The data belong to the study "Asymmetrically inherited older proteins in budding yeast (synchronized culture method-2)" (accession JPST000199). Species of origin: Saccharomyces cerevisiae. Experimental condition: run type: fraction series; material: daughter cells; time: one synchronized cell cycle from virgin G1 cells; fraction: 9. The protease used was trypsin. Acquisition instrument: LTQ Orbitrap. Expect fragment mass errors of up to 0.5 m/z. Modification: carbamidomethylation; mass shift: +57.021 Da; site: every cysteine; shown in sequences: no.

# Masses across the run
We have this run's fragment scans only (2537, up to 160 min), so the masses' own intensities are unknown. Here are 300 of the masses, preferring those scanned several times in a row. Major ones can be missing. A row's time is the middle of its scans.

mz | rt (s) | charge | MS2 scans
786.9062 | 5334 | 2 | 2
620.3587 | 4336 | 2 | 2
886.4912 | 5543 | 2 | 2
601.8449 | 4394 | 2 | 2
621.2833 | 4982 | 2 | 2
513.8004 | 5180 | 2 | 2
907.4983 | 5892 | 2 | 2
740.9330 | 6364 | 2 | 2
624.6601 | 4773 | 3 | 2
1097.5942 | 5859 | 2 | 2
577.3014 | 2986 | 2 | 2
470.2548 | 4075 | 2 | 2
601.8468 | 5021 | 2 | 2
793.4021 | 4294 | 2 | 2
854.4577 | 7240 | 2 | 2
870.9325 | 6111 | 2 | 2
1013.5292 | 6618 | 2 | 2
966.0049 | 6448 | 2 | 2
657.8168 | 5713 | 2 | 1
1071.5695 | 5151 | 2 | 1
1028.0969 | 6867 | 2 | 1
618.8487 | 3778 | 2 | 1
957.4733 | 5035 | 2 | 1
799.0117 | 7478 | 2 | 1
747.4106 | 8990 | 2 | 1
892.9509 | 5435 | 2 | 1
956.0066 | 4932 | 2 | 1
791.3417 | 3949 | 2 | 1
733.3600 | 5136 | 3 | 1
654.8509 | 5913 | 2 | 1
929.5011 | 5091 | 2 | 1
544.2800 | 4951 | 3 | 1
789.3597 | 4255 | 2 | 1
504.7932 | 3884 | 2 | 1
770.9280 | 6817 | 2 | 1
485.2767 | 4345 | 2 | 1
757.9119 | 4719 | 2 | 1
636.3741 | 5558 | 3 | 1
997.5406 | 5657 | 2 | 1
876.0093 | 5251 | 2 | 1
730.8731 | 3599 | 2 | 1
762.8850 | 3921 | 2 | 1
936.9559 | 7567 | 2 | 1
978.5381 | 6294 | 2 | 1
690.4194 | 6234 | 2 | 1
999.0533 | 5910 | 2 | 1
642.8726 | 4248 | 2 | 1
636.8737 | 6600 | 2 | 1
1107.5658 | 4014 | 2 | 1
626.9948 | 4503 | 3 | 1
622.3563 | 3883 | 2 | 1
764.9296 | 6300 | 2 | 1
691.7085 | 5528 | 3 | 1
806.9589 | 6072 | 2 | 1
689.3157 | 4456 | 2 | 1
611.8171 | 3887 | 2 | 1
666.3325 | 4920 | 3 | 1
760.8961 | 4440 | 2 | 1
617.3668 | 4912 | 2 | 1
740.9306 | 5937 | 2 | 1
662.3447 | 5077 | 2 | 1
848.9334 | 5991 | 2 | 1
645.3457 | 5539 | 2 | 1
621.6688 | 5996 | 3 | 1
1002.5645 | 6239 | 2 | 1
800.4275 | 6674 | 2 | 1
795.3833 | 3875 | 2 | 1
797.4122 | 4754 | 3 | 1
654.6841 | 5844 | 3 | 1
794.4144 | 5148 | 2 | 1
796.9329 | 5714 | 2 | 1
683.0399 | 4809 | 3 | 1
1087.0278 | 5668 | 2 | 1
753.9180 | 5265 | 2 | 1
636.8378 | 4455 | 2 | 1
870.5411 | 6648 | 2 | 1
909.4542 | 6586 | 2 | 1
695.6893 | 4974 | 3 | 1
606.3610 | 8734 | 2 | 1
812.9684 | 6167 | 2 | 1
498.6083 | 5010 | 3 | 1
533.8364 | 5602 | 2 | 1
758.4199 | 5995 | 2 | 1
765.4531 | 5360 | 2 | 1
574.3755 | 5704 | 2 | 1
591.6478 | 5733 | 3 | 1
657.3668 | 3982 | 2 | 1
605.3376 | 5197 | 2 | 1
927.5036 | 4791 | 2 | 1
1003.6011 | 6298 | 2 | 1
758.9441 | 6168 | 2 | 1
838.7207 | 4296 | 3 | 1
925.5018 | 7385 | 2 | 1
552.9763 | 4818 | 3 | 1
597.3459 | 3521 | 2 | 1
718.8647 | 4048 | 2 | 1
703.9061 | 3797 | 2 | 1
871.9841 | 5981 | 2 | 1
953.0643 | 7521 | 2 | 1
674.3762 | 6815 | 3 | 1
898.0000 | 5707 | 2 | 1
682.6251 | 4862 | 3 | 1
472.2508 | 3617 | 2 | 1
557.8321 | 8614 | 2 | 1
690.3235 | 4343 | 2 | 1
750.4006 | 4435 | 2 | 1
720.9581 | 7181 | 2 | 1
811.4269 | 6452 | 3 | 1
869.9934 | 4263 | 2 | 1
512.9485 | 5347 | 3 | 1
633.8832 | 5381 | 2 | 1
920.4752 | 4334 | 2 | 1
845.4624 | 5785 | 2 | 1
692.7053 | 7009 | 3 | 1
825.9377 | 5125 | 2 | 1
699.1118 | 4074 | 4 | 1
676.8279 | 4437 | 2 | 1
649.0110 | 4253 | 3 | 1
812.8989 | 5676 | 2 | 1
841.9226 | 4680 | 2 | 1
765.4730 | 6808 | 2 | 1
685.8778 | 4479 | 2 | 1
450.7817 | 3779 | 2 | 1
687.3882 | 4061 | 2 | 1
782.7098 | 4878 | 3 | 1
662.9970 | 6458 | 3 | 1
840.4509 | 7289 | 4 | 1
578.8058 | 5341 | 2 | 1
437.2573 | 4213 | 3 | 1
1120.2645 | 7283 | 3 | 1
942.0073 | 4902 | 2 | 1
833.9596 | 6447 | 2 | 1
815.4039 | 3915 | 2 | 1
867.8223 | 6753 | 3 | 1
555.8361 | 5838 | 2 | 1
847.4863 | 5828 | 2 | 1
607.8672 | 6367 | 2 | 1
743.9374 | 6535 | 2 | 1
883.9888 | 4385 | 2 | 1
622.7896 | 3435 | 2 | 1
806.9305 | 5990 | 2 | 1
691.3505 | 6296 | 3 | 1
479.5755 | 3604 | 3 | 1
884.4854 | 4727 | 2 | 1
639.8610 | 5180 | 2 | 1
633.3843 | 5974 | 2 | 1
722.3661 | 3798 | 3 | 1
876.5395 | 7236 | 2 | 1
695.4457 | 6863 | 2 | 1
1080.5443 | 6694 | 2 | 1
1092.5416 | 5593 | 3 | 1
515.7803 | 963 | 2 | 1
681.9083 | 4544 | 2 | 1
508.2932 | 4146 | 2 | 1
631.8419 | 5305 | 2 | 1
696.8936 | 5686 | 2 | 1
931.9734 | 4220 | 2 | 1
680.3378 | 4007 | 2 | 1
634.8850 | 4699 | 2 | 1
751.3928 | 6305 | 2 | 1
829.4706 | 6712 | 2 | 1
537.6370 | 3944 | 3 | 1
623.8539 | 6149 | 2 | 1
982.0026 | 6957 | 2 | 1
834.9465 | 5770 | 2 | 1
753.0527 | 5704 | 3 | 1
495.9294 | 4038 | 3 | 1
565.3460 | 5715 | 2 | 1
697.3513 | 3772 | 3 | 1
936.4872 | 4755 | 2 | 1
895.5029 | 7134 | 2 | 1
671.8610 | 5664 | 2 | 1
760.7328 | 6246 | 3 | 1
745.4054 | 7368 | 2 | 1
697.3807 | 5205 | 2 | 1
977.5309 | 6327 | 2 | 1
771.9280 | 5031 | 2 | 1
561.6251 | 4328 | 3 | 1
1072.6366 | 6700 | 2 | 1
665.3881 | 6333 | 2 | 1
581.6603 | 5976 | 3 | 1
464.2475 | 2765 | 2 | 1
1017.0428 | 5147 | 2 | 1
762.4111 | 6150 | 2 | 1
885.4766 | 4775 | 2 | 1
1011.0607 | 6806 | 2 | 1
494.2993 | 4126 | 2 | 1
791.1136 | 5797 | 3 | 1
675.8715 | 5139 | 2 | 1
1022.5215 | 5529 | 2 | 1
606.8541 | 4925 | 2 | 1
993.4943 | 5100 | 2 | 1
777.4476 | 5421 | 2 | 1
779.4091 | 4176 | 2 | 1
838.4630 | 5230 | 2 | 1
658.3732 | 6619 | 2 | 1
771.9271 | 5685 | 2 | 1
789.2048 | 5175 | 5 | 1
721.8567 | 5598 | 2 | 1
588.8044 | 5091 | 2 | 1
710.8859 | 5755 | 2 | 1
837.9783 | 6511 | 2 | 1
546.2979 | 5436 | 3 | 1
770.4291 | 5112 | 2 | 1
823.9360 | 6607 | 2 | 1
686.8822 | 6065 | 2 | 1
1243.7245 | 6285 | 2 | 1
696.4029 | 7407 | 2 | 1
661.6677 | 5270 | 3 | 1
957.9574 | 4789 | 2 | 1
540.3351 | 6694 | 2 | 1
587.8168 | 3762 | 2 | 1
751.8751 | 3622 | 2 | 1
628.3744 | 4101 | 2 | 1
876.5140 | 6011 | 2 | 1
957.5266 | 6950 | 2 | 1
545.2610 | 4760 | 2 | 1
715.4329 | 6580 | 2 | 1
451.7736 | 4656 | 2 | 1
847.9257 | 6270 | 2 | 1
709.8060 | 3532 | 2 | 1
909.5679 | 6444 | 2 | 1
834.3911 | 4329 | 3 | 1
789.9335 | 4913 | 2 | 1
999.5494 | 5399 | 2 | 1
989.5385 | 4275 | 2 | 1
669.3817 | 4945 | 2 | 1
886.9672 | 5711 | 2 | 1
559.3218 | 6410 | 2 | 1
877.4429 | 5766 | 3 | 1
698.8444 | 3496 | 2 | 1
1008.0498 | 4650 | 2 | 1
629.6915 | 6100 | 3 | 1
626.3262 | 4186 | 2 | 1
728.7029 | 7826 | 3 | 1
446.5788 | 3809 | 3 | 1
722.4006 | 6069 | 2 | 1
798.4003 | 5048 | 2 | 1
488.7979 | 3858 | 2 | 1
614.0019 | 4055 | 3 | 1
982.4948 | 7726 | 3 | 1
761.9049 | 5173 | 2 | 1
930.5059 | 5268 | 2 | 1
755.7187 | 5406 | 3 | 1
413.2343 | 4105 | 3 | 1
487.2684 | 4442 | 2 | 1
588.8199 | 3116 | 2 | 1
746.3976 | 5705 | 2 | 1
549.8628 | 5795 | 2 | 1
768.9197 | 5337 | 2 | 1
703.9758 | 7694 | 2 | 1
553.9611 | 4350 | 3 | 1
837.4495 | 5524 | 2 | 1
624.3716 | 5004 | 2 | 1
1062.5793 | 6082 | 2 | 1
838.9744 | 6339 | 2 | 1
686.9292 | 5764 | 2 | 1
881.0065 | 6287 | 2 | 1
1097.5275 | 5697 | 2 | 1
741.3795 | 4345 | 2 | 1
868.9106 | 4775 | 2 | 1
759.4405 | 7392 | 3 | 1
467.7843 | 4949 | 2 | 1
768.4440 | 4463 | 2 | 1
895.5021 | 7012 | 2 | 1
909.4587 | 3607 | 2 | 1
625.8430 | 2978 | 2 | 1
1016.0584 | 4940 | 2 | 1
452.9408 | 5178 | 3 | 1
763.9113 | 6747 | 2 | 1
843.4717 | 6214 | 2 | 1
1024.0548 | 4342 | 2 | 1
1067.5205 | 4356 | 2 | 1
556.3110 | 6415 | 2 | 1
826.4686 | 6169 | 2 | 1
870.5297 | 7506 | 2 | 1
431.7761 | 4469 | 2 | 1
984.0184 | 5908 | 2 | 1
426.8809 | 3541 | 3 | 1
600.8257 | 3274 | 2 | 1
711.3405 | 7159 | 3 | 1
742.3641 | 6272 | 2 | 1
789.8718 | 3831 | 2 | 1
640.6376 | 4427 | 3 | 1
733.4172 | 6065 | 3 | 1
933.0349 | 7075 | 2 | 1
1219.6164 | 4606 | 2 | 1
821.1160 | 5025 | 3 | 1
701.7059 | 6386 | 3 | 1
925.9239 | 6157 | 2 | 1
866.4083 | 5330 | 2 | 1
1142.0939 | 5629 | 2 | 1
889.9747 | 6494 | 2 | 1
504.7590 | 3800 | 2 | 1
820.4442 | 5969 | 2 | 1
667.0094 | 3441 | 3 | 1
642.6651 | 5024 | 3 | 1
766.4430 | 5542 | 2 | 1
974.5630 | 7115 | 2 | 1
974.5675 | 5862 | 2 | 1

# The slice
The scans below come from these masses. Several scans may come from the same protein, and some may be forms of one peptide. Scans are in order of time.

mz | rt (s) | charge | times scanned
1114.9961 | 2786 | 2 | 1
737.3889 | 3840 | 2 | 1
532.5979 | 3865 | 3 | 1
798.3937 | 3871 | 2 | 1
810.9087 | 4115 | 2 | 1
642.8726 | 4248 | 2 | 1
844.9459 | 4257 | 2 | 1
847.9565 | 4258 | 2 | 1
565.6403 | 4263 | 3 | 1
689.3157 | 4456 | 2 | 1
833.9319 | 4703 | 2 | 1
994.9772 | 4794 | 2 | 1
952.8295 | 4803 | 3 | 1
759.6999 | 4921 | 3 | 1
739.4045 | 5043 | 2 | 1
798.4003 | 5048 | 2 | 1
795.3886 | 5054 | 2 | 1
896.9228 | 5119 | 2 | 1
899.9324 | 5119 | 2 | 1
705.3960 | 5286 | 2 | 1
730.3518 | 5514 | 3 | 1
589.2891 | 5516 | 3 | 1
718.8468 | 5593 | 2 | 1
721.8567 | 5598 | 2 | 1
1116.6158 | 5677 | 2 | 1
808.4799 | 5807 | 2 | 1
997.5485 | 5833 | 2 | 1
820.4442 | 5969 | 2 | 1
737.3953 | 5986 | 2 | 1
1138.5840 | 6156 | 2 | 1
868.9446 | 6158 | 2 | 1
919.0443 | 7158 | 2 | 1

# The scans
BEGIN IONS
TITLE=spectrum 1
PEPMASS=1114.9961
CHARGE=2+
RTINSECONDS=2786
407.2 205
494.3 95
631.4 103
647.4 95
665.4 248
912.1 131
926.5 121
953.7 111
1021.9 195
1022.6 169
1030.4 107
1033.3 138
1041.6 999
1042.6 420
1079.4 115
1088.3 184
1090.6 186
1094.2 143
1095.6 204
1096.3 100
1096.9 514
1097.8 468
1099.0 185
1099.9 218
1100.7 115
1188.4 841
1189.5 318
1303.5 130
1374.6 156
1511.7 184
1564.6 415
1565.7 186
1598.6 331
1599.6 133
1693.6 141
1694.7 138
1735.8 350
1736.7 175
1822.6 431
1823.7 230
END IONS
Call: SVHAVHSHADGTSYDEEPYK
Conf.: confident, 99%
Fragment annotation:
407.2,y3 +PYK
665.4,y5 +EE
1030.4,y8 +SYD
1188.4,y10 +GT
1303.5,y11 +D
1374.6,y12 +A
1511.7,y13 +H
1598.6,y14 +S
1735.8,y15 +H
953.7,y17++ +AV
1021.9,y18++ +H
494.3,b5
631.4,b6 +H
926.5,b9 +SHA
1041.6,b10 +D
1564.6,b15
1693.6,b16 +E
1822.6,b17 +E
912.1,b17++
647.4,y5-H2O
1042.6,b10 iso1
1189.5,y10 iso1
1565.7,b15 iso1
1599.6,y14 iso1
1694.7,b16 iso1
1736.7,y15 iso1
1823.7,b17 iso1

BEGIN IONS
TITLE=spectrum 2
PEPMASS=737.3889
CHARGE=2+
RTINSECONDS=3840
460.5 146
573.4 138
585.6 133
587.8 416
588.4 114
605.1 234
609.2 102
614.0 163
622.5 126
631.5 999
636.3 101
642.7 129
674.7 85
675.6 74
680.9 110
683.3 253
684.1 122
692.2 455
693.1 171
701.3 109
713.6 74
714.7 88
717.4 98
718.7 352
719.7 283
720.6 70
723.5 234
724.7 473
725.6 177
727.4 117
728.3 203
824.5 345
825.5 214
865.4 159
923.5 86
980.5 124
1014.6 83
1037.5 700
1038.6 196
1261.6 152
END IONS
Call: IVSHGDEYISVVR
Conf.: confident, 99%
Fragment annotation:
573.4,y5
865.4,y7 +EY
980.5,y8 +D
1037.5,y9 +G
587.8,y10++ +H
1261.6,y11 +S
631.5,y11++
680.9,y12++ +V
609.2,b6
1014.6,b9 +EYI
728.3,p-H2O++
1038.6,y9 iso1

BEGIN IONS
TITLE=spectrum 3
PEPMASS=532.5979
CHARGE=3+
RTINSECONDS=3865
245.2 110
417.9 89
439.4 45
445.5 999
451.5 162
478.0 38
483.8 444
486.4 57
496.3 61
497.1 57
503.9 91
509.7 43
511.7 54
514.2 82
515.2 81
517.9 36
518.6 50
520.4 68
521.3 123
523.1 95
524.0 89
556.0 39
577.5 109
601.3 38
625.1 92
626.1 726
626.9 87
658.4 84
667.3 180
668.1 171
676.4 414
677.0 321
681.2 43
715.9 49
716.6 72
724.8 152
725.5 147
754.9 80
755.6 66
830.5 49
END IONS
Call: FPTPVSHNDDLYGK[Label:13C(6)]
Conf.: confident, 99%
Fragment annotation:
486.4,y4
601.3,y5 +D
830.5,y7 +ND
577.5,y10++ +VSH
626.1,y11++ +P
417.9,y11+++
676.4,y12++ +T
451.5,y12+++
724.8,y13++ +P
483.8,y13+++
245.2,b2 +FP
556.0,b10++
667.3,y12-H2O++
715.9,y13-H2O++
514.2,a5

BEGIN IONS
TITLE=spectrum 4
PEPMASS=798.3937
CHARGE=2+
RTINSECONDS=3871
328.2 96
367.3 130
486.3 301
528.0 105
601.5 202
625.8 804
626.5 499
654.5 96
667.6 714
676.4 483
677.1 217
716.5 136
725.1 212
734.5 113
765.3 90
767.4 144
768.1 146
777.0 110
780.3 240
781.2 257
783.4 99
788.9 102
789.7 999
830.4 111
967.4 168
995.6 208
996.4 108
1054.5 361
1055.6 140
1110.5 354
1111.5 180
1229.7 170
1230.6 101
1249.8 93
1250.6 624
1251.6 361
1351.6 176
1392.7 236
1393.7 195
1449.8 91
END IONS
Same neutral mass as scan 3, at another charge and at about the same time. Recurring here: scan 3's y4, y7, y11++, y12++ and y13++.
Call: FPTPVSHNDDLYGK[Label:13C(6)]
Conf.: confident, 99%
Fragment annotation:
486.3,y4
716.5,y6 +DD
830.4,y7 +N
967.4,y8 +H
1054.5,y9 +S
528.0,y9++
1250.6,y11 +PV
625.8,y11++
1351.6,y12 +T
676.4,y12++
725.1,y13++ +P
995.6,b9
1110.5,b10 +D
328.2,b3-H2O
789.7,p-H2O++
996.4,b9 iso1
1055.6,y9 iso1
1111.5,b10 iso1
1251.6,y11 iso1

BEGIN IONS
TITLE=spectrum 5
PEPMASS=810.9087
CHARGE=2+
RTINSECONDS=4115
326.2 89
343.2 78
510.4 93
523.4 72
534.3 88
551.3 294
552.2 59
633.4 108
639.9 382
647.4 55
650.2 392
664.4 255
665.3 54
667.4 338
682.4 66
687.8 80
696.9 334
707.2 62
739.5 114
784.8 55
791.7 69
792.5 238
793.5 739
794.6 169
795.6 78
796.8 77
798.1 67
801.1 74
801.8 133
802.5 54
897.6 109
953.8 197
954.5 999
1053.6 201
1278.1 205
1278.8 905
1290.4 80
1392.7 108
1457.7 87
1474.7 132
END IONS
Call: NNNPQVGSACLEAIK[Label:13C(6)]
Conf.: fairly confident, 90%
Fragment annotation:
739.5,y6
897.6,y8 +SA
954.5,y9 +G
1053.6,y10 +V
1278.8,y12 +PQ
639.9,y12++
1392.7,y13 +N
696.9,y13++
343.2,b3 +NNN
667.4,b6 +PQV
792.5,y7-H2O
326.2,b3-NH3
551.3,b5-NH3
707.2,b7-NH3
793.5,y7-NH3 or b8-H2O
801.8,p-H2O++
552.2,b5-NH3 iso1

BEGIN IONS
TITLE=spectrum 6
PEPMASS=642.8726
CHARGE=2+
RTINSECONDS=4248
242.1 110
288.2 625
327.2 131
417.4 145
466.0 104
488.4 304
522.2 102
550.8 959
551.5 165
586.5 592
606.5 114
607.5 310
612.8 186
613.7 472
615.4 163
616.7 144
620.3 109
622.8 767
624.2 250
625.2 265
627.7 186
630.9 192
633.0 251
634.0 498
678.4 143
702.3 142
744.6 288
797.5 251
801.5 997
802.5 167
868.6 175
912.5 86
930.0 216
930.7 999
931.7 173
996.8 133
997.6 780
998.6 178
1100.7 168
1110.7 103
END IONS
Call: IAGIEGHLAEIR[Label:13C(6)]
Conf.: confident, 99%
Fragment annotation:
607.5,y5
744.6,y6 +H
801.5,y7 +G
930.7,y8 +E
466.0,y8++
1100.7,y10 +GI
550.8,y10++
586.5,y11++ +A
242.1,b3 +IAG
678.4,b7
912.5,y8-H2O
327.2,a4
634.0,p-H2O++
802.5,y7 iso1
931.7,y8 iso1

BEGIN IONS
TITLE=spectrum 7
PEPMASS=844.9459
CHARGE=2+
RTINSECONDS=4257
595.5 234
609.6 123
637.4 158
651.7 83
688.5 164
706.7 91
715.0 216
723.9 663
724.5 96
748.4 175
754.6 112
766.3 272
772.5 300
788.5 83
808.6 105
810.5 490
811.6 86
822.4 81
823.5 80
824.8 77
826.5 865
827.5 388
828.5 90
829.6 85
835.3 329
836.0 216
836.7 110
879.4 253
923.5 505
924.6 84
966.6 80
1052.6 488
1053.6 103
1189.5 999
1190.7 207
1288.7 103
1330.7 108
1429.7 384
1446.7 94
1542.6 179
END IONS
Call: IEASVHEISNSYVLK
Conf.: confident, 99%
Fragment annotation:
609.6,y5
810.5,y7 +SN
923.5,y8 +I
1052.6,y9 +E
1189.5,y10 +H
595.5,y10++
1288.7,y11 +V
688.5,y12++ +S
1446.7,y13 +A
723.9,y13++
788.5,y14++ +E
637.4,b6
766.3,b7 +E
879.4,b8 +I
966.6,b9 +S
1330.7,b12 +NSY
1429.7,b13 +V
1542.6,b14 +L
748.4,b7-H2O
836.0,p-H2O++
811.6,y7 iso1
924.6,y8 iso1
1053.6,y9 iso1

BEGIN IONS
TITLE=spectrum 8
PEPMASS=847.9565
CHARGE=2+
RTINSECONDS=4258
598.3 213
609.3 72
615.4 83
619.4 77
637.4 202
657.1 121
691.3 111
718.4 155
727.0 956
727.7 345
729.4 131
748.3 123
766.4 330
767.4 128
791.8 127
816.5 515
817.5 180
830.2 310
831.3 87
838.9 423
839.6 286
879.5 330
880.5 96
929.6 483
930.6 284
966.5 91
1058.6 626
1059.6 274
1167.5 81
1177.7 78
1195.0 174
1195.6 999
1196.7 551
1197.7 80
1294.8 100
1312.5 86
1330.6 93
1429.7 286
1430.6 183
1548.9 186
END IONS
Against scan 7, this peptide measures about 6.02 Da heavier. Recurring here: that scan's b6, b7, b8, b9, b12 and b13. Shifted by that mass: scan 7's y5 to 615.4, y7 to 816.5, y8 to 929.6, y9 to 1058.6, y10 to 1195.6.
Call: IEASVHEISNSYVLK[Label:13C(6)]
Conf.: confident, 99%
Fragment annotation:
615.4,y5
729.4,y6 +N
816.5,y7 +S
929.6,y8 +I
1058.6,y9 +E
1195.6,y10 +H
1294.8,y11 +V
691.3,y12++ +S
727.0,y13++ +A
637.4,b6
766.4,b7 +E
879.5,b8 +I
966.5,b9 +S
1167.5,b11 +NS
1330.6,b12 +Y
1429.7,b13 +V
1177.7,y10-H2O
619.4,b6-H2O
748.3,b7-H2O
609.3,a6
598.3,y10++ or y5-NH3
838.9,p-H2O++
767.4,b7 iso1
817.5,y7 iso1
880.5,b8 iso1
930.6,y8 iso1
1059.6,y9 iso1
1196.7,y10 iso1
1430.6,b13 iso1

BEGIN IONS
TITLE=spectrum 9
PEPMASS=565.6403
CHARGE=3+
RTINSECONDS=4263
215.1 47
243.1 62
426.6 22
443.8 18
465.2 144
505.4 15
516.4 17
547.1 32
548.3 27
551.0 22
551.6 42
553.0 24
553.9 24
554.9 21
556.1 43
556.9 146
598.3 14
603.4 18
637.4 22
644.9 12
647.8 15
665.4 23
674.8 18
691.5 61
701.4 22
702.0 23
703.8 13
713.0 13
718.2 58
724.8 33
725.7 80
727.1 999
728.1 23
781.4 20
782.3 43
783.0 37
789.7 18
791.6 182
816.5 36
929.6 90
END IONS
The same neutral mass as scan 8, at another charge and at about the same time. Recurring here: that scan's b6, y7, y8, y12++ and y13++.
Call: IEASVHEISNSYVLK[Label:13C(6)]
Conf.: confident, 99%
Fragment annotation:
816.5,y7
929.6,y8 +I
465.2,y8++
691.5,y12++
727.1,y13++ +A
791.6,y14++ +E
243.1,b2 +IE
637.4,b6
215.1,a2

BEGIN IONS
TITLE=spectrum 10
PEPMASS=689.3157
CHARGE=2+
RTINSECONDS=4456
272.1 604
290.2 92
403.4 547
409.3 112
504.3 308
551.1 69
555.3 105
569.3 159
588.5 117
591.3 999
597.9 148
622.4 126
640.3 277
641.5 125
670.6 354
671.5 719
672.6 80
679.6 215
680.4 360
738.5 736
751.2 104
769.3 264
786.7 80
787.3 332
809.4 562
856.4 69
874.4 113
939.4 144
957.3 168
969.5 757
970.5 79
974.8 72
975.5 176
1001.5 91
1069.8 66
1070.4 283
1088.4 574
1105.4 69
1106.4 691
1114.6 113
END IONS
Call: unassigned

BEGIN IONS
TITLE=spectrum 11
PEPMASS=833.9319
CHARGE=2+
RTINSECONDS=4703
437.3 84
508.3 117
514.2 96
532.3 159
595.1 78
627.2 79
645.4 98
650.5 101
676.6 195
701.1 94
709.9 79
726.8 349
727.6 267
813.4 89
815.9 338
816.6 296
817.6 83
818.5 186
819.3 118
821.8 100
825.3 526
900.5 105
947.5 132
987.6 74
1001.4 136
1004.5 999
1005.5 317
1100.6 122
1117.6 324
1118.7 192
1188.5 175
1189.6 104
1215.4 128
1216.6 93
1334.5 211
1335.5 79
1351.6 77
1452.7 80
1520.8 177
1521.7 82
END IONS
Call: TITYAIGENHDLWK[Label:13C(6)]
Conf.: confident, 99%
Fragment annotation:
818.5,y6
947.5,y7 +E
1004.5,y8 +G
1117.6,y9 +I
1188.5,y10 +A
595.1,y10++
1351.6,y11 +Y
676.6,y11++
1452.7,y12 +T
726.8,y12++
1100.6,b10
1215.4,b11 +D
987.6,y8-NH3
532.3,b5-H2O
645.4,b6-H2O
825.3,p-H2O++
819.3,y6 iso1
1005.5,y8 iso1
1118.7,y9 iso1
1189.6,y10 iso1

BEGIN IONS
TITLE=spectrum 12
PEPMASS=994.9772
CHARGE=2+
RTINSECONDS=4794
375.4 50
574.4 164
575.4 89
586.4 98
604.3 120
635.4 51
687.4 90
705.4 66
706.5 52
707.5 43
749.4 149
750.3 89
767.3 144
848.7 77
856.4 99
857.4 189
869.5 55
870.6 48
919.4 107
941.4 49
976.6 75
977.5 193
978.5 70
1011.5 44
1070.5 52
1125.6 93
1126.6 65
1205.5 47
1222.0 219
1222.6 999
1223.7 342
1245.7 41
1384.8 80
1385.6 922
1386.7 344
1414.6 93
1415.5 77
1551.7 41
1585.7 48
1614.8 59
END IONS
Call: FQQSIYPSLNNSGGDPMK[Label:13C(6)]
Conf.: fairly confident, 90%
Fragment annotation:
1125.6,y11
1222.6,y12 +P
1385.6,y13 +Y
1585.7,y15 +SI
857.4,y16++ +Q
604.3,b5
767.3,b6 +Y
1205.5,y12-NH3
586.4,b5-H2O
749.4,b6-H2O
1126.6,y11 iso1
1223.7,y12 iso1
1386.7,y13 iso1

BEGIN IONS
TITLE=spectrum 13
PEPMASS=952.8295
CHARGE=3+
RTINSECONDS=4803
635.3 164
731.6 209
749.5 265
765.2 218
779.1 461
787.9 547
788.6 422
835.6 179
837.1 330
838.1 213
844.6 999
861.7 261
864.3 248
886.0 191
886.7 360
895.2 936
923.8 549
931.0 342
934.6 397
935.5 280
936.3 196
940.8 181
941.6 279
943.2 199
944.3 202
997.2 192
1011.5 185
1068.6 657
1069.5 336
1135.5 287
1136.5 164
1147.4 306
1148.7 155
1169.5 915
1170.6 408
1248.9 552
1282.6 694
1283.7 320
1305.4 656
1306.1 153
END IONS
Call: NVNHVANKEEPQTIITGFDTSTVITK
Conf.: confident, 99%
Fragment annotation:
864.3,y8
1011.5,y9 +F
1068.6,y10 +G
1169.5,y11 +T
1282.6,y12 +I
861.7,y16++
1147.4,y21++
765.2,y21+++
635.3,b6
1135.5,b10
731.6,b13++ +PQT
787.9,b14++ +I
844.6,b15++ +I
895.2,b16++ +T
923.8,b17++ +G
997.2,b18++ +F
1148.7,b21++ +DTS
1248.9,b23++ +TV
1305.4,b24++ +I
835.6,b15-H2O++
886.0,b16-H2O++
1069.5,y10 iso1
1136.5,b10 iso1
1170.6,y11 iso1
1283.7,y12 iso1

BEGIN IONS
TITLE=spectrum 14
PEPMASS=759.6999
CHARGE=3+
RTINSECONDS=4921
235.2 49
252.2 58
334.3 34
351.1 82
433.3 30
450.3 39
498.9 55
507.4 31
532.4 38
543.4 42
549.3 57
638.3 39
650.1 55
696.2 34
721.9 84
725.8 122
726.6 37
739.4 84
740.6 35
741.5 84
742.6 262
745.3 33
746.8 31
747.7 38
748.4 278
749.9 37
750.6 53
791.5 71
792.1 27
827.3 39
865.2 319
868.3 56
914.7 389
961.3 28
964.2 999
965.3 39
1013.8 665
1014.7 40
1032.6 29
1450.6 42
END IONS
Call: NHVVVFMPEIDKETMGGSMR
Conf.: confident, 99%
Fragment annotation:
507.4,y5
638.3,y6 +M
739.4,y7 +T
868.3,y8 +E
498.9,y9++ +K
1450.6,y13
725.8,y13++
791.5,y14++ +M
865.2,y15++ +F
964.2,y17++ +VV
1013.8,y18++ +V
721.9,y19+++ +H
252.2,b2 +NH
351.1,b3 +V
549.3,b5 +VV
827.3,b7 +FM
334.3,b3-NH3
532.4,b5-NH3
914.7,y16++ or b16++

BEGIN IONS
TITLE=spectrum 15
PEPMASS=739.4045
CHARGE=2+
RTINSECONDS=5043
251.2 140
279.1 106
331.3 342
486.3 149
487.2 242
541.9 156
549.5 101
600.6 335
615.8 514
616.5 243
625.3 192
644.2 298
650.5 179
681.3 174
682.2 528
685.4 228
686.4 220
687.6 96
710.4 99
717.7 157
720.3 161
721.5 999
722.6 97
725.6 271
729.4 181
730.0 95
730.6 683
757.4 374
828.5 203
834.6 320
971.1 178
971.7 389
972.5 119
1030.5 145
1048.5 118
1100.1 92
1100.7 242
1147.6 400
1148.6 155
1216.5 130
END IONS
Call: DYVEHIATLVSPK[Label:13C(6)]
Conf.: confident, 99%
Fragment annotation:
549.5,y5
650.5,y6 +T
721.5,y7 +A
834.6,y8 +I
971.7,y9 +H
486.3,y9++
1100.7,y10 +E
600.6,y11++ +V
682.2,y12++ +Y
279.1,b2 +DY
644.2,b5 +VEH
757.4,b6 +I
828.5,b7 +A
541.9,y10-H2O++
251.2,a2
729.4,a6
730.6,p-H2O++
722.6,y7 iso1
972.5,y9 iso1

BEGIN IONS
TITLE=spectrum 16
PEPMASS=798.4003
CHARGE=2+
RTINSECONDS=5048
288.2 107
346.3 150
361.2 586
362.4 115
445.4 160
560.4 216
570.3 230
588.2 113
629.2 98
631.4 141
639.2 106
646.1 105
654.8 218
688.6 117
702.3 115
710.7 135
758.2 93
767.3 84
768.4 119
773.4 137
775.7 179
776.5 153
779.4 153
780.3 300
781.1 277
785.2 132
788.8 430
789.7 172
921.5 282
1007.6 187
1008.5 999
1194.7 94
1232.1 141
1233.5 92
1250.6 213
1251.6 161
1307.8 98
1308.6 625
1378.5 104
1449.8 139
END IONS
Call: TWGGWSLNQDVQAK[Label:13C(6)]
Conf.: fairly confident, 90%
Fragment annotation:
921.5,y8
1008.5,y9 +S
1251.6,y11 +GW
1308.6,y12 +G
654.8,y12++
288.2,b2 +TW
588.2,b5 +GGW
1233.5,y11-H2O
570.3,b5-H2O

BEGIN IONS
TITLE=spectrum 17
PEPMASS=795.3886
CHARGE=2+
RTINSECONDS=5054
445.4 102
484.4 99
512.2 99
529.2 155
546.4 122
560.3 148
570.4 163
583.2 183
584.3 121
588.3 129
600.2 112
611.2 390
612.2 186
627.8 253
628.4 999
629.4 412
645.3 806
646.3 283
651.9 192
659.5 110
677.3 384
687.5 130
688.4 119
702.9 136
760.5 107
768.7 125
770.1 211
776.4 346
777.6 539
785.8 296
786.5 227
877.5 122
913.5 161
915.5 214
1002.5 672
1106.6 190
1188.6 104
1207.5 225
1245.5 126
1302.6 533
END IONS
Relative to scan 16, this peptide measures about 6.02 Da lighter. The peaks in common include that scan's b5. Moved by the same mass, divided by the ion's charge: scan 16's y8 to 915.5, y9 to 1002.5, y11 to 1245.5, y12 to 1302.6, y12++ to 651.9.
Call: TWGGWSLNQDVQAK
Conf.: confident, 99%
Fragment annotation:
445.4,y4
560.3,y5 +D
915.5,y8 +LNQ
1002.5,y9 +S
1188.6,y10 +W
1245.5,y11 +G
1302.6,y12 +G
651.9,y12++
588.3,b5
570.4,b5-H2O
786.5,p-H2O++

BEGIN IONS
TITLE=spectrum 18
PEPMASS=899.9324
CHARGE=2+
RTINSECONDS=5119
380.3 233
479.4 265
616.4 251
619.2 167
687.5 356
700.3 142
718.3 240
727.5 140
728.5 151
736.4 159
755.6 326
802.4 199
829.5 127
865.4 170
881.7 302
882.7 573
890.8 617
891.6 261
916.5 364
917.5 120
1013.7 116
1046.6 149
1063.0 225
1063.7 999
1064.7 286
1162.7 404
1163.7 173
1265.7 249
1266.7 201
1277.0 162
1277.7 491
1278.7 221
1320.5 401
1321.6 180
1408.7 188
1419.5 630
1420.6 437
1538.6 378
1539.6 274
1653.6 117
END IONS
Call: GTMTMDVFNDAHVLNK[Label:13C(6)]
Conf.: confident, 99%
Fragment annotation:
380.3,y3 +LNK[Label:13C(6)]
479.4,y4 +V
616.4,y5 +H
687.5,y6 +A
802.4,y7 +D
916.5,y8 +N
1063.7,y9 +F
1162.7,y10 +V
1277.7,y11 +D
1408.7,y12 +M
755.6,y13++ +T
736.4,b7
1320.5,b12
1419.5,b13 +V
1046.6,y9-NH3
619.2,b6-H2O
718.3,b7-H2O
865.4,b8-H2O
890.8,p-H2O++
917.5,y8 iso1
1064.7,y9 iso1
1163.7,y10 iso1
1278.7,y11 iso1
1321.6,b12 iso1
1420.6,b13 iso1

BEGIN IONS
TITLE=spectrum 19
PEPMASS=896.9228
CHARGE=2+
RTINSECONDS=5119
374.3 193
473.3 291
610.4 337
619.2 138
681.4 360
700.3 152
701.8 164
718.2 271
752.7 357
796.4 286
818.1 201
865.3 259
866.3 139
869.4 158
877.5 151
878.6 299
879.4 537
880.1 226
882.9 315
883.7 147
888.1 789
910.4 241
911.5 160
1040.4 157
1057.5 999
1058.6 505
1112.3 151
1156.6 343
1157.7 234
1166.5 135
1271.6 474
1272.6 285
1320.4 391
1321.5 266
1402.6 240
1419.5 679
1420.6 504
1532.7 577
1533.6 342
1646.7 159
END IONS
Against scan 18, this peptide measures about 6.02 Da lighter. The peaks in common include scan 18's b12 and b13. Shifted by that mass: scan 18's y3 to 374.3, y4 to 473.3, y5 to 610.4, y6 to 681.4, y7 to 796.4.
Call: GTMTMDVFNDAHVLNK
Conf.: confident, 99%
Fragment annotation:
374.3,y3 +LNK
473.3,y4 +V
610.4,y5 +H
681.4,y6 +A
796.4,y7 +D
910.4,y8 +N
1057.5,y9 +F
1156.6,y10 +V
1271.6,y11 +D
1402.6,y12 +M
701.8,y12++
752.7,y13++ +T
818.1,y14++ +M
1112.3,b10
1320.4,b12 +AH
1419.5,b13 +V
1532.7,b14 +L
1646.7,b15 +N
1040.4,y9-NH3
619.2,b6-H2O
718.2,b7-H2O
865.3,b8-H2O
1166.5,b11-NH3
888.1,p-H2O++
866.3,b8-H2O iso1
911.5,y8 iso1
1058.6,y9 iso1
1157.7,y10 iso1
1272.6,y11 iso1
1321.5,b12 iso1
1420.6,b13 iso1
1533.6,b14 iso1

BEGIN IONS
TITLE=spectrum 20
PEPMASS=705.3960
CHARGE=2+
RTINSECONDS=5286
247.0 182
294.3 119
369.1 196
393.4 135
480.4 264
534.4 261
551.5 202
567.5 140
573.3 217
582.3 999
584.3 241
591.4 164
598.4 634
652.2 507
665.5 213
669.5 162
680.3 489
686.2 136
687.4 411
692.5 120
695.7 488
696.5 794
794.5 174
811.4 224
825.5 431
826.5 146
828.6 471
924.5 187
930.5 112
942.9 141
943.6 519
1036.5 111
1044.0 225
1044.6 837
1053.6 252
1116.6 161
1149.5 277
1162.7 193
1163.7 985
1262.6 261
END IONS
Call: no confident match

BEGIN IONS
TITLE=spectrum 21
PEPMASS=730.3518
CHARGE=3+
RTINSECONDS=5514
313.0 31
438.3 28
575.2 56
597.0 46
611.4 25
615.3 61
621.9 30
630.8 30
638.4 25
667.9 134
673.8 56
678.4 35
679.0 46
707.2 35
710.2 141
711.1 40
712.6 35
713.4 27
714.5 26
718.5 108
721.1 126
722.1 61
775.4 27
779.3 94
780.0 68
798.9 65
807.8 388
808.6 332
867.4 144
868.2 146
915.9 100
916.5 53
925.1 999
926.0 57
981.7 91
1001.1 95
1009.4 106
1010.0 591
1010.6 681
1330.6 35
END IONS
Call: AVGIDLGTTYSCVAHFSNDR[Label:13C(6)]
Conf.: tentative, 60%
Fragment annotation:
867.4,y15++
925.1,y16++ +D
981.7,y17++ +I
1010.0,y18++ +G
673.8,y18+++
915.9,y16-H2O++
1001.1,y18-H2O++
667.9,y18-H2O+++
438.3,b5-H2O

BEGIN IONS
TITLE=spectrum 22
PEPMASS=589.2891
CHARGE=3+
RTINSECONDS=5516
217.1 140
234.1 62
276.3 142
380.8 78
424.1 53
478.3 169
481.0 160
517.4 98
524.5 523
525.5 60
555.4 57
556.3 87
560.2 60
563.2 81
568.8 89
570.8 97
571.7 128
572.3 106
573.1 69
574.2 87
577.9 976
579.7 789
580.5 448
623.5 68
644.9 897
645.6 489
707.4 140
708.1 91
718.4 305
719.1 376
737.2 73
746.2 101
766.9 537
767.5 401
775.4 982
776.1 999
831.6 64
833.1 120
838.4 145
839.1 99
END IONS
Call: TDNFLQSSLHFAETR
Conf.: confident, 99%
Fragment annotation:
276.3,y2 +TR
623.5,y5 +FAE
380.8,y6++ +H
481.0,y8++ +SL
524.5,y9++ +S
644.9,y11++ +LQ
718.4,y12++ +F
775.4,y13++ +N
517.4,y13+++
833.1,y14++ +D
217.1,b2 +TD
478.3,b4 +NF
572.3,b10++
746.2,b13++ +FAE
574.2,b5-NH3

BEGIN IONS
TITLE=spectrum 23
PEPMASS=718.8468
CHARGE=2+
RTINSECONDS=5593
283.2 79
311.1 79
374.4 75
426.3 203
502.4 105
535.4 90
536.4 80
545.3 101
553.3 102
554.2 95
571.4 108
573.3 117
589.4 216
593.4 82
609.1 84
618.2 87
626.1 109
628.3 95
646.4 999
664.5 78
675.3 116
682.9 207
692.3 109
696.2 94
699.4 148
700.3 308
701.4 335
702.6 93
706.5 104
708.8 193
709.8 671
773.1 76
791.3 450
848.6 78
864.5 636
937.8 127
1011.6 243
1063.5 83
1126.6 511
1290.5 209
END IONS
Call: FYDFFAGSQNLK
Conf.: confident, 99%
Fragment annotation:
374.4,y3 +NLK
502.4,y4 +Q
589.4,y5 +S
646.4,y6 +G
864.5,y8 +FA
1011.6,y9 +F
1126.6,y10 +D
311.1,b2 +FY
426.3,b3 +D
573.3,b4 +F
791.3,b6 +FA
848.6,b7 +G
1063.5,b9 +SQ
571.4,y5-H2O
699.4,y7-H2O
283.2,a2
545.3,a4
692.3,a5
709.8,p-H2O++

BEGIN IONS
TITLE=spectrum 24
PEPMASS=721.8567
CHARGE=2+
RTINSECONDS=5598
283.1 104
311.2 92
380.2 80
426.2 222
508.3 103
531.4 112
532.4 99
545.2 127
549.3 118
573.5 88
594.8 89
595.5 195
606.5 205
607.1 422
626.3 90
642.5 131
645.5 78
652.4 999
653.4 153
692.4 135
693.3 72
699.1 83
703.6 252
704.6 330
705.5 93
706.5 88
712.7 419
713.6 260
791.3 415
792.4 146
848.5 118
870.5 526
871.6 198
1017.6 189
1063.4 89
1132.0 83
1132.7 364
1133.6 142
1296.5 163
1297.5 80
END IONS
Against scan 23, the neutral mass is about 6.02 Da heavier. Shared peaks include scan 23's b2, b3, b6, b7 and b9. Moved by the same mass: scan 23's y3 to 380.2, y4 to 508.3, y5 to 595.5, y6 to 652.4, y8 to 870.5.
Call: FYDFFAGSQNLK[Label:13C(6)]
Conf.: confident, 99%
Fragment annotation:
380.2,y3 +NLK[Label:13C(6)]
508.3,y4 +Q
595.5,y5 +S
652.4,y6 +G
870.5,y8 +FA
1017.6,y9 +F
1132.7,y10 +D
311.2,b2 +FY
426.2,b3 +D
791.3,b6 +FFA
848.5,b7 +G
1063.4,b9 +SQ
283.1,a2
545.2,a4
692.4,a5
712.7,p-H2O++
653.4,y6 iso1
792.4,b6 iso1
871.6,y8 iso1
1133.6,y10 iso1

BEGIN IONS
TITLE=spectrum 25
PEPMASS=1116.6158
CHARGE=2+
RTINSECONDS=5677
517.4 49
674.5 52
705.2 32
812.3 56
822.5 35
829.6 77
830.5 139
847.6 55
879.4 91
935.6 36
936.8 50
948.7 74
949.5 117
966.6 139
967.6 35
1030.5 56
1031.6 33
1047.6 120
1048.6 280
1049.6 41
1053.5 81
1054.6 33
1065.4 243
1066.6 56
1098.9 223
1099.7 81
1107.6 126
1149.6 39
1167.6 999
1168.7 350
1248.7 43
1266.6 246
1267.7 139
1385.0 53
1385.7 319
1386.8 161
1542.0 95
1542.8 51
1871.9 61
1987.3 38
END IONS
Call: unknown

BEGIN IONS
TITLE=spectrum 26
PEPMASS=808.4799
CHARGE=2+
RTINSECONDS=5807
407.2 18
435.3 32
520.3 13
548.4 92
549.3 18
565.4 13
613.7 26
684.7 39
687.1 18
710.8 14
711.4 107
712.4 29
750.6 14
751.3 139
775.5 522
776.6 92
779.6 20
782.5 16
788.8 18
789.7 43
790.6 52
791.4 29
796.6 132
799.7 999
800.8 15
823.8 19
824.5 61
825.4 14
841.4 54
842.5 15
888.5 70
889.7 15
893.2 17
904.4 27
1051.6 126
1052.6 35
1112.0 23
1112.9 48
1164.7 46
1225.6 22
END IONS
Call: QPIIIYIPPTGELR[Label:13C(6)]
Conf.: fairly confident, 90%
Fragment annotation:
775.5,y7
888.5,y8 +I
1051.6,y9 +Y
1164.7,y10 +I
841.4,b7
435.3,b4-NH3
548.4,b5-NH3
711.4,b6-NH3
824.5,b7-NH3
799.7,p-H2O++
549.3,b5-NH3 iso1
712.4,b6-NH3 iso1
776.6,y7 iso1
825.4,b7-NH3 iso1
842.5,b7 iso1
889.7,y8 iso1
1052.6,y9 iso1

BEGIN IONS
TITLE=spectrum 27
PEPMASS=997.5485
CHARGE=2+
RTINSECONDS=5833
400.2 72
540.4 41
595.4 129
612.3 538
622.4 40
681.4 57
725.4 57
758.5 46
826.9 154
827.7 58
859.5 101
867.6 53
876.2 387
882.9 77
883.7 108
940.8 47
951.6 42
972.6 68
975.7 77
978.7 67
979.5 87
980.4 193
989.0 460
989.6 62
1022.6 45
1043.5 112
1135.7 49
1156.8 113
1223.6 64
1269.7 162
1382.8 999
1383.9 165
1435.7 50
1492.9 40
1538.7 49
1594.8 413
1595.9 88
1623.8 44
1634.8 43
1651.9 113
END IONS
Call: NERPDIIIAITGGGMIPAR
Conf.: confident, 99%
Fragment annotation:
758.5,y8
859.5,y9 +T
972.6,y10 +I
1043.5,y11 +A
1156.8,y12 +I
1269.7,y13 +I
1382.8,y14 +I
1594.8,y16 +PD
876.2,y17++ +R
940.8,y18++ +E
400.2,b3 +NER
612.3,b5 +PD
725.4,b6 +I
951.6,b8 +II
1022.6,b9 +A
1135.7,b10 +I
1538.7,b15
1651.9,b16 +I
826.9,b16++
595.4,b5-NH3
1634.8,b16-NH3
1623.8,a16
1383.9,y14 iso1
1595.9,y16 iso1

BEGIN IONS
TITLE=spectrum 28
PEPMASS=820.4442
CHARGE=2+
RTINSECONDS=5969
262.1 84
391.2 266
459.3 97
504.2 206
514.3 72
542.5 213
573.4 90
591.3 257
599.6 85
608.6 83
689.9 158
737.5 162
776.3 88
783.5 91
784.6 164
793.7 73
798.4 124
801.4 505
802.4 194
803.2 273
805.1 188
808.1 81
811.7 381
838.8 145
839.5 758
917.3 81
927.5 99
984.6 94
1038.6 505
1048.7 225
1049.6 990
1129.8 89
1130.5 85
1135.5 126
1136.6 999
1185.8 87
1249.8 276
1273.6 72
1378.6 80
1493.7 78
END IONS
Call: NFEISPIPNNFLTK[Label:13C(6)]
Conf.: confident, 99%
Fragment annotation:
514.3,y4
839.5,y7 +PNN
1049.6,y9 +PI
1136.6,y10 +S
1249.8,y11 +I
1378.6,y12 +E
689.9,y12++
262.1,b2 +NF
391.2,b3 +E
504.2,b4 +I
591.3,b5 +S
801.4,b7 +PI
1273.6,b11
783.5,b7-H2O
811.7,p-H2O++
802.4,b7 iso1

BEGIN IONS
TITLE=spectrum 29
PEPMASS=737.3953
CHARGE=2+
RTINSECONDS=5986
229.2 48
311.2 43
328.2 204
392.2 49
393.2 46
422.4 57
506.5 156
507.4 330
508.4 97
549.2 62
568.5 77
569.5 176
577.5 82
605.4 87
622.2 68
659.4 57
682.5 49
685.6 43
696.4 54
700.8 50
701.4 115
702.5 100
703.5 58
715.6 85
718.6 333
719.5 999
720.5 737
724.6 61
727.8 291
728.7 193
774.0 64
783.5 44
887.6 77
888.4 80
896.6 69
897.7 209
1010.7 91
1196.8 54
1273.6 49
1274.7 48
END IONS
Call: YNDAINTIFQLR[Label:13C(6)]
Conf.: confident, 99%
Fragment annotation:
422.4,y3 +QLR[Label:13C(6)]
569.5,y4 +F
682.5,y5 +I
783.5,y6 +T
897.7,y7 +N
1010.7,y8 +I
1196.8,y10 +DA
577.5,b5
887.6,b8-H2O

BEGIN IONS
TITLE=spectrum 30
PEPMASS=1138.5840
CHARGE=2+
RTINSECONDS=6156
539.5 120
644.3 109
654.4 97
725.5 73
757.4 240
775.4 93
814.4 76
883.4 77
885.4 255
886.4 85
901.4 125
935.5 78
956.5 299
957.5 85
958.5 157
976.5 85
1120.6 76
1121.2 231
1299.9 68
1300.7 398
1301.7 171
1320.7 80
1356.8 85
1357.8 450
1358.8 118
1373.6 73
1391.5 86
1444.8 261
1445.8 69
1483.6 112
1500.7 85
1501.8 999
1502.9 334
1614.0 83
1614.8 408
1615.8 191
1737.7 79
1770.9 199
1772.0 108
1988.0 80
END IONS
Call: not identified

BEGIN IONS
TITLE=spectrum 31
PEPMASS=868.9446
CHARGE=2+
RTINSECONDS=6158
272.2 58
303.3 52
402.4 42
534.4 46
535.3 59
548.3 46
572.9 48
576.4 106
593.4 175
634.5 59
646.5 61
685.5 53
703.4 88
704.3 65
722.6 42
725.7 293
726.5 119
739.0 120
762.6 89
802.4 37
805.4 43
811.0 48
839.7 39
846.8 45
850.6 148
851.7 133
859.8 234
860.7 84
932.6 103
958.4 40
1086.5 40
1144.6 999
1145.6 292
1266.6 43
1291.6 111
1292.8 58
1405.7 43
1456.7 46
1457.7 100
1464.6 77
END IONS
Call: FLANFPDGLQTMVGAR
Conf.: confident, 99%
Fragment annotation:
303.3,y3 +GAR
402.4,y4 +V
634.5,y6 +TM
762.6,y7 +Q
932.6,y9 +GL
1144.6,y11 +PD
572.9,y11++
1291.6,y12 +F
646.5,y12++
1405.7,y13 +N
703.4,y13++
739.0,y14++ +A
593.4,b5
805.4,b7 +PD
576.4,b5-NH3
958.4,b9-NH3
1086.5,b10-NH3
859.8,p-H2O++
1145.6,y11 iso1
1292.8,y12 iso1

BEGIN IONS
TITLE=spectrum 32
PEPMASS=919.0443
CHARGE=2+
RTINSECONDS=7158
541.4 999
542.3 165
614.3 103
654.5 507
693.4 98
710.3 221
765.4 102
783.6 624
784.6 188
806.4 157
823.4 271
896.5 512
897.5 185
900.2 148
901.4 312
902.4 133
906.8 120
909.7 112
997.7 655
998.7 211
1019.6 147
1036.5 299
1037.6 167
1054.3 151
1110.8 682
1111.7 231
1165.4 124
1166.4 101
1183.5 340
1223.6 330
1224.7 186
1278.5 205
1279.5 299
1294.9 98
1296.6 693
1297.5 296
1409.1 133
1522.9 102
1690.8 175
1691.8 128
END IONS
Call: NSINNALLTLEIPALIK
Conf.: confident, 99%
Fragment annotation:
541.4,y5
654.5,y6 +I
783.6,y7 +E
896.5,y8 +L
997.7,y9 +T
1110.8,y10 +L
1223.6,y11 +L
1294.9,y12 +A
1409.1,y13 +N
1522.9,y14 +N
614.3,b6
1054.3,b10
1183.5,b11 +E
1296.6,b12 +I
1690.8,b16
765.4,y7-H2O
710.3,b7-NH3
823.4,b8-NH3
1036.5,b10-H2O
542.3,y5 iso1
784.6,y7 iso1
897.5,y8 iso1
998.7,y9 iso1
1111.7,y10 iso1
1224.7,y11 iso1
1297.5,b12 iso1
1691.8,b16 iso1

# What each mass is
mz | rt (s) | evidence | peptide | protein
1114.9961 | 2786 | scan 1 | SVHAVHSHADGTSYDEEPYK | WBP1
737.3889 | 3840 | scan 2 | IVSHGDEYISVVR | RAI1
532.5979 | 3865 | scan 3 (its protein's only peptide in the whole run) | FPTPVSHNDDLYGK[Label:13C(6)] | RPL1A (rests on one peptide)
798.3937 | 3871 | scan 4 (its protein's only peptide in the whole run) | FPTPVSHNDDLYGK[Label:13C(6)] | RPL1A (rests on one peptide)
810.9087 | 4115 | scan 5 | NNNPQVGSACLEAIK[Label:13C(6)] | RAI1
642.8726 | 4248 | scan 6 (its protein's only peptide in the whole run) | IAGIEGHLAEIR[Label:13C(6)] | SRB2 (rests on one peptide)
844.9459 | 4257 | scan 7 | IEASVHEISNSYVLK | UTP10
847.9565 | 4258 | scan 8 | IEASVHEISNSYVLK[Label:13C(6)] | UTP10
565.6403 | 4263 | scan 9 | IEASVHEISNSYVLK[Label:13C(6)] | UTP10
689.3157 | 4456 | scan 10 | unknown | -
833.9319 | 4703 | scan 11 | TITYAIGENHDLWK[Label:13C(6)] | DCS1
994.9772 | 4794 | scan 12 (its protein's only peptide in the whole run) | FQQSIYPSLNNSGGDPMK[Label:13C(6)] | CYM1 (rests on one peptide)
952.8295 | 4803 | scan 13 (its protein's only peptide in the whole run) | NVNHVANKEEPQTIITGFDTSTVITK | MKS1 (rests on one peptide)
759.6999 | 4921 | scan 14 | NHVVVFMPEIDKETMGGSMR | URA7
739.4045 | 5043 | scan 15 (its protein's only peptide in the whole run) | DYVEHIATLVSPK[Label:13C(6)] | MNN2 (rests on one peptide)
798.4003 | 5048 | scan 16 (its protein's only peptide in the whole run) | TWGGWSLNQDVQAK[Label:13C(6)] | SEC18 (rests on one peptide)
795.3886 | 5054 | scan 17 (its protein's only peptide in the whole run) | TWGGWSLNQDVQAK | SEC18 (rests on one peptide)
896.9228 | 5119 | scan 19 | GTMTMDVFNDAHVLNK | RPN1
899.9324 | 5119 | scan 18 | GTMTMDVFNDAHVLNK[Label:13C(6)] | RPN1
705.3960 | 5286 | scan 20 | unknown | -
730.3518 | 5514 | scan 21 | AVGIDLGTTYSCVAHFSNDR[Label:13C(6)] (uncertain) | SSA2 (or a close relative), if the peptide is right
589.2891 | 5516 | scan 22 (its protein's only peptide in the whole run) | TDNFLQSSLHFAETR | YAT1 (rests on one peptide)
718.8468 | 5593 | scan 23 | FYDFFAGSQNLK | GUT2
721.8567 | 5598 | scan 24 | FYDFFAGSQNLK[Label:13C(6)] | GUT2
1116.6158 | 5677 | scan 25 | unknown | -
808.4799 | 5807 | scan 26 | QPIIIYIPPTGELR[Label:13C(6)] | ACC1
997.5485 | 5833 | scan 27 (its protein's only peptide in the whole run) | NERPDIIIAITGGGMIPAR | XPT1 (rests on one peptide)
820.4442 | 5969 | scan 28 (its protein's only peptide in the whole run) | NFEISPIPNNFLTK[Label:13C(6)] | YSP2 (rests on one peptide)
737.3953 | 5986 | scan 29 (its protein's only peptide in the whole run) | YNDAINTIFQLR[Label:13C(6)] | SHE4 (rests on one peptide)
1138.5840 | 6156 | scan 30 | unknown | -
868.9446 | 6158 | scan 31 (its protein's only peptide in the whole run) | FLANFPDGLQTMVGAR | MDL1 (rests on one peptide)
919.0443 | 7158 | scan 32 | NSINNALLTLEIPALIK | LYS4

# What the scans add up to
- Scans 2 and 5: 2 peptides of Decapping nuclease RAI1 (RAI1, P53063). These scans cover residues 196-208 and 304-318 of its 387 residues.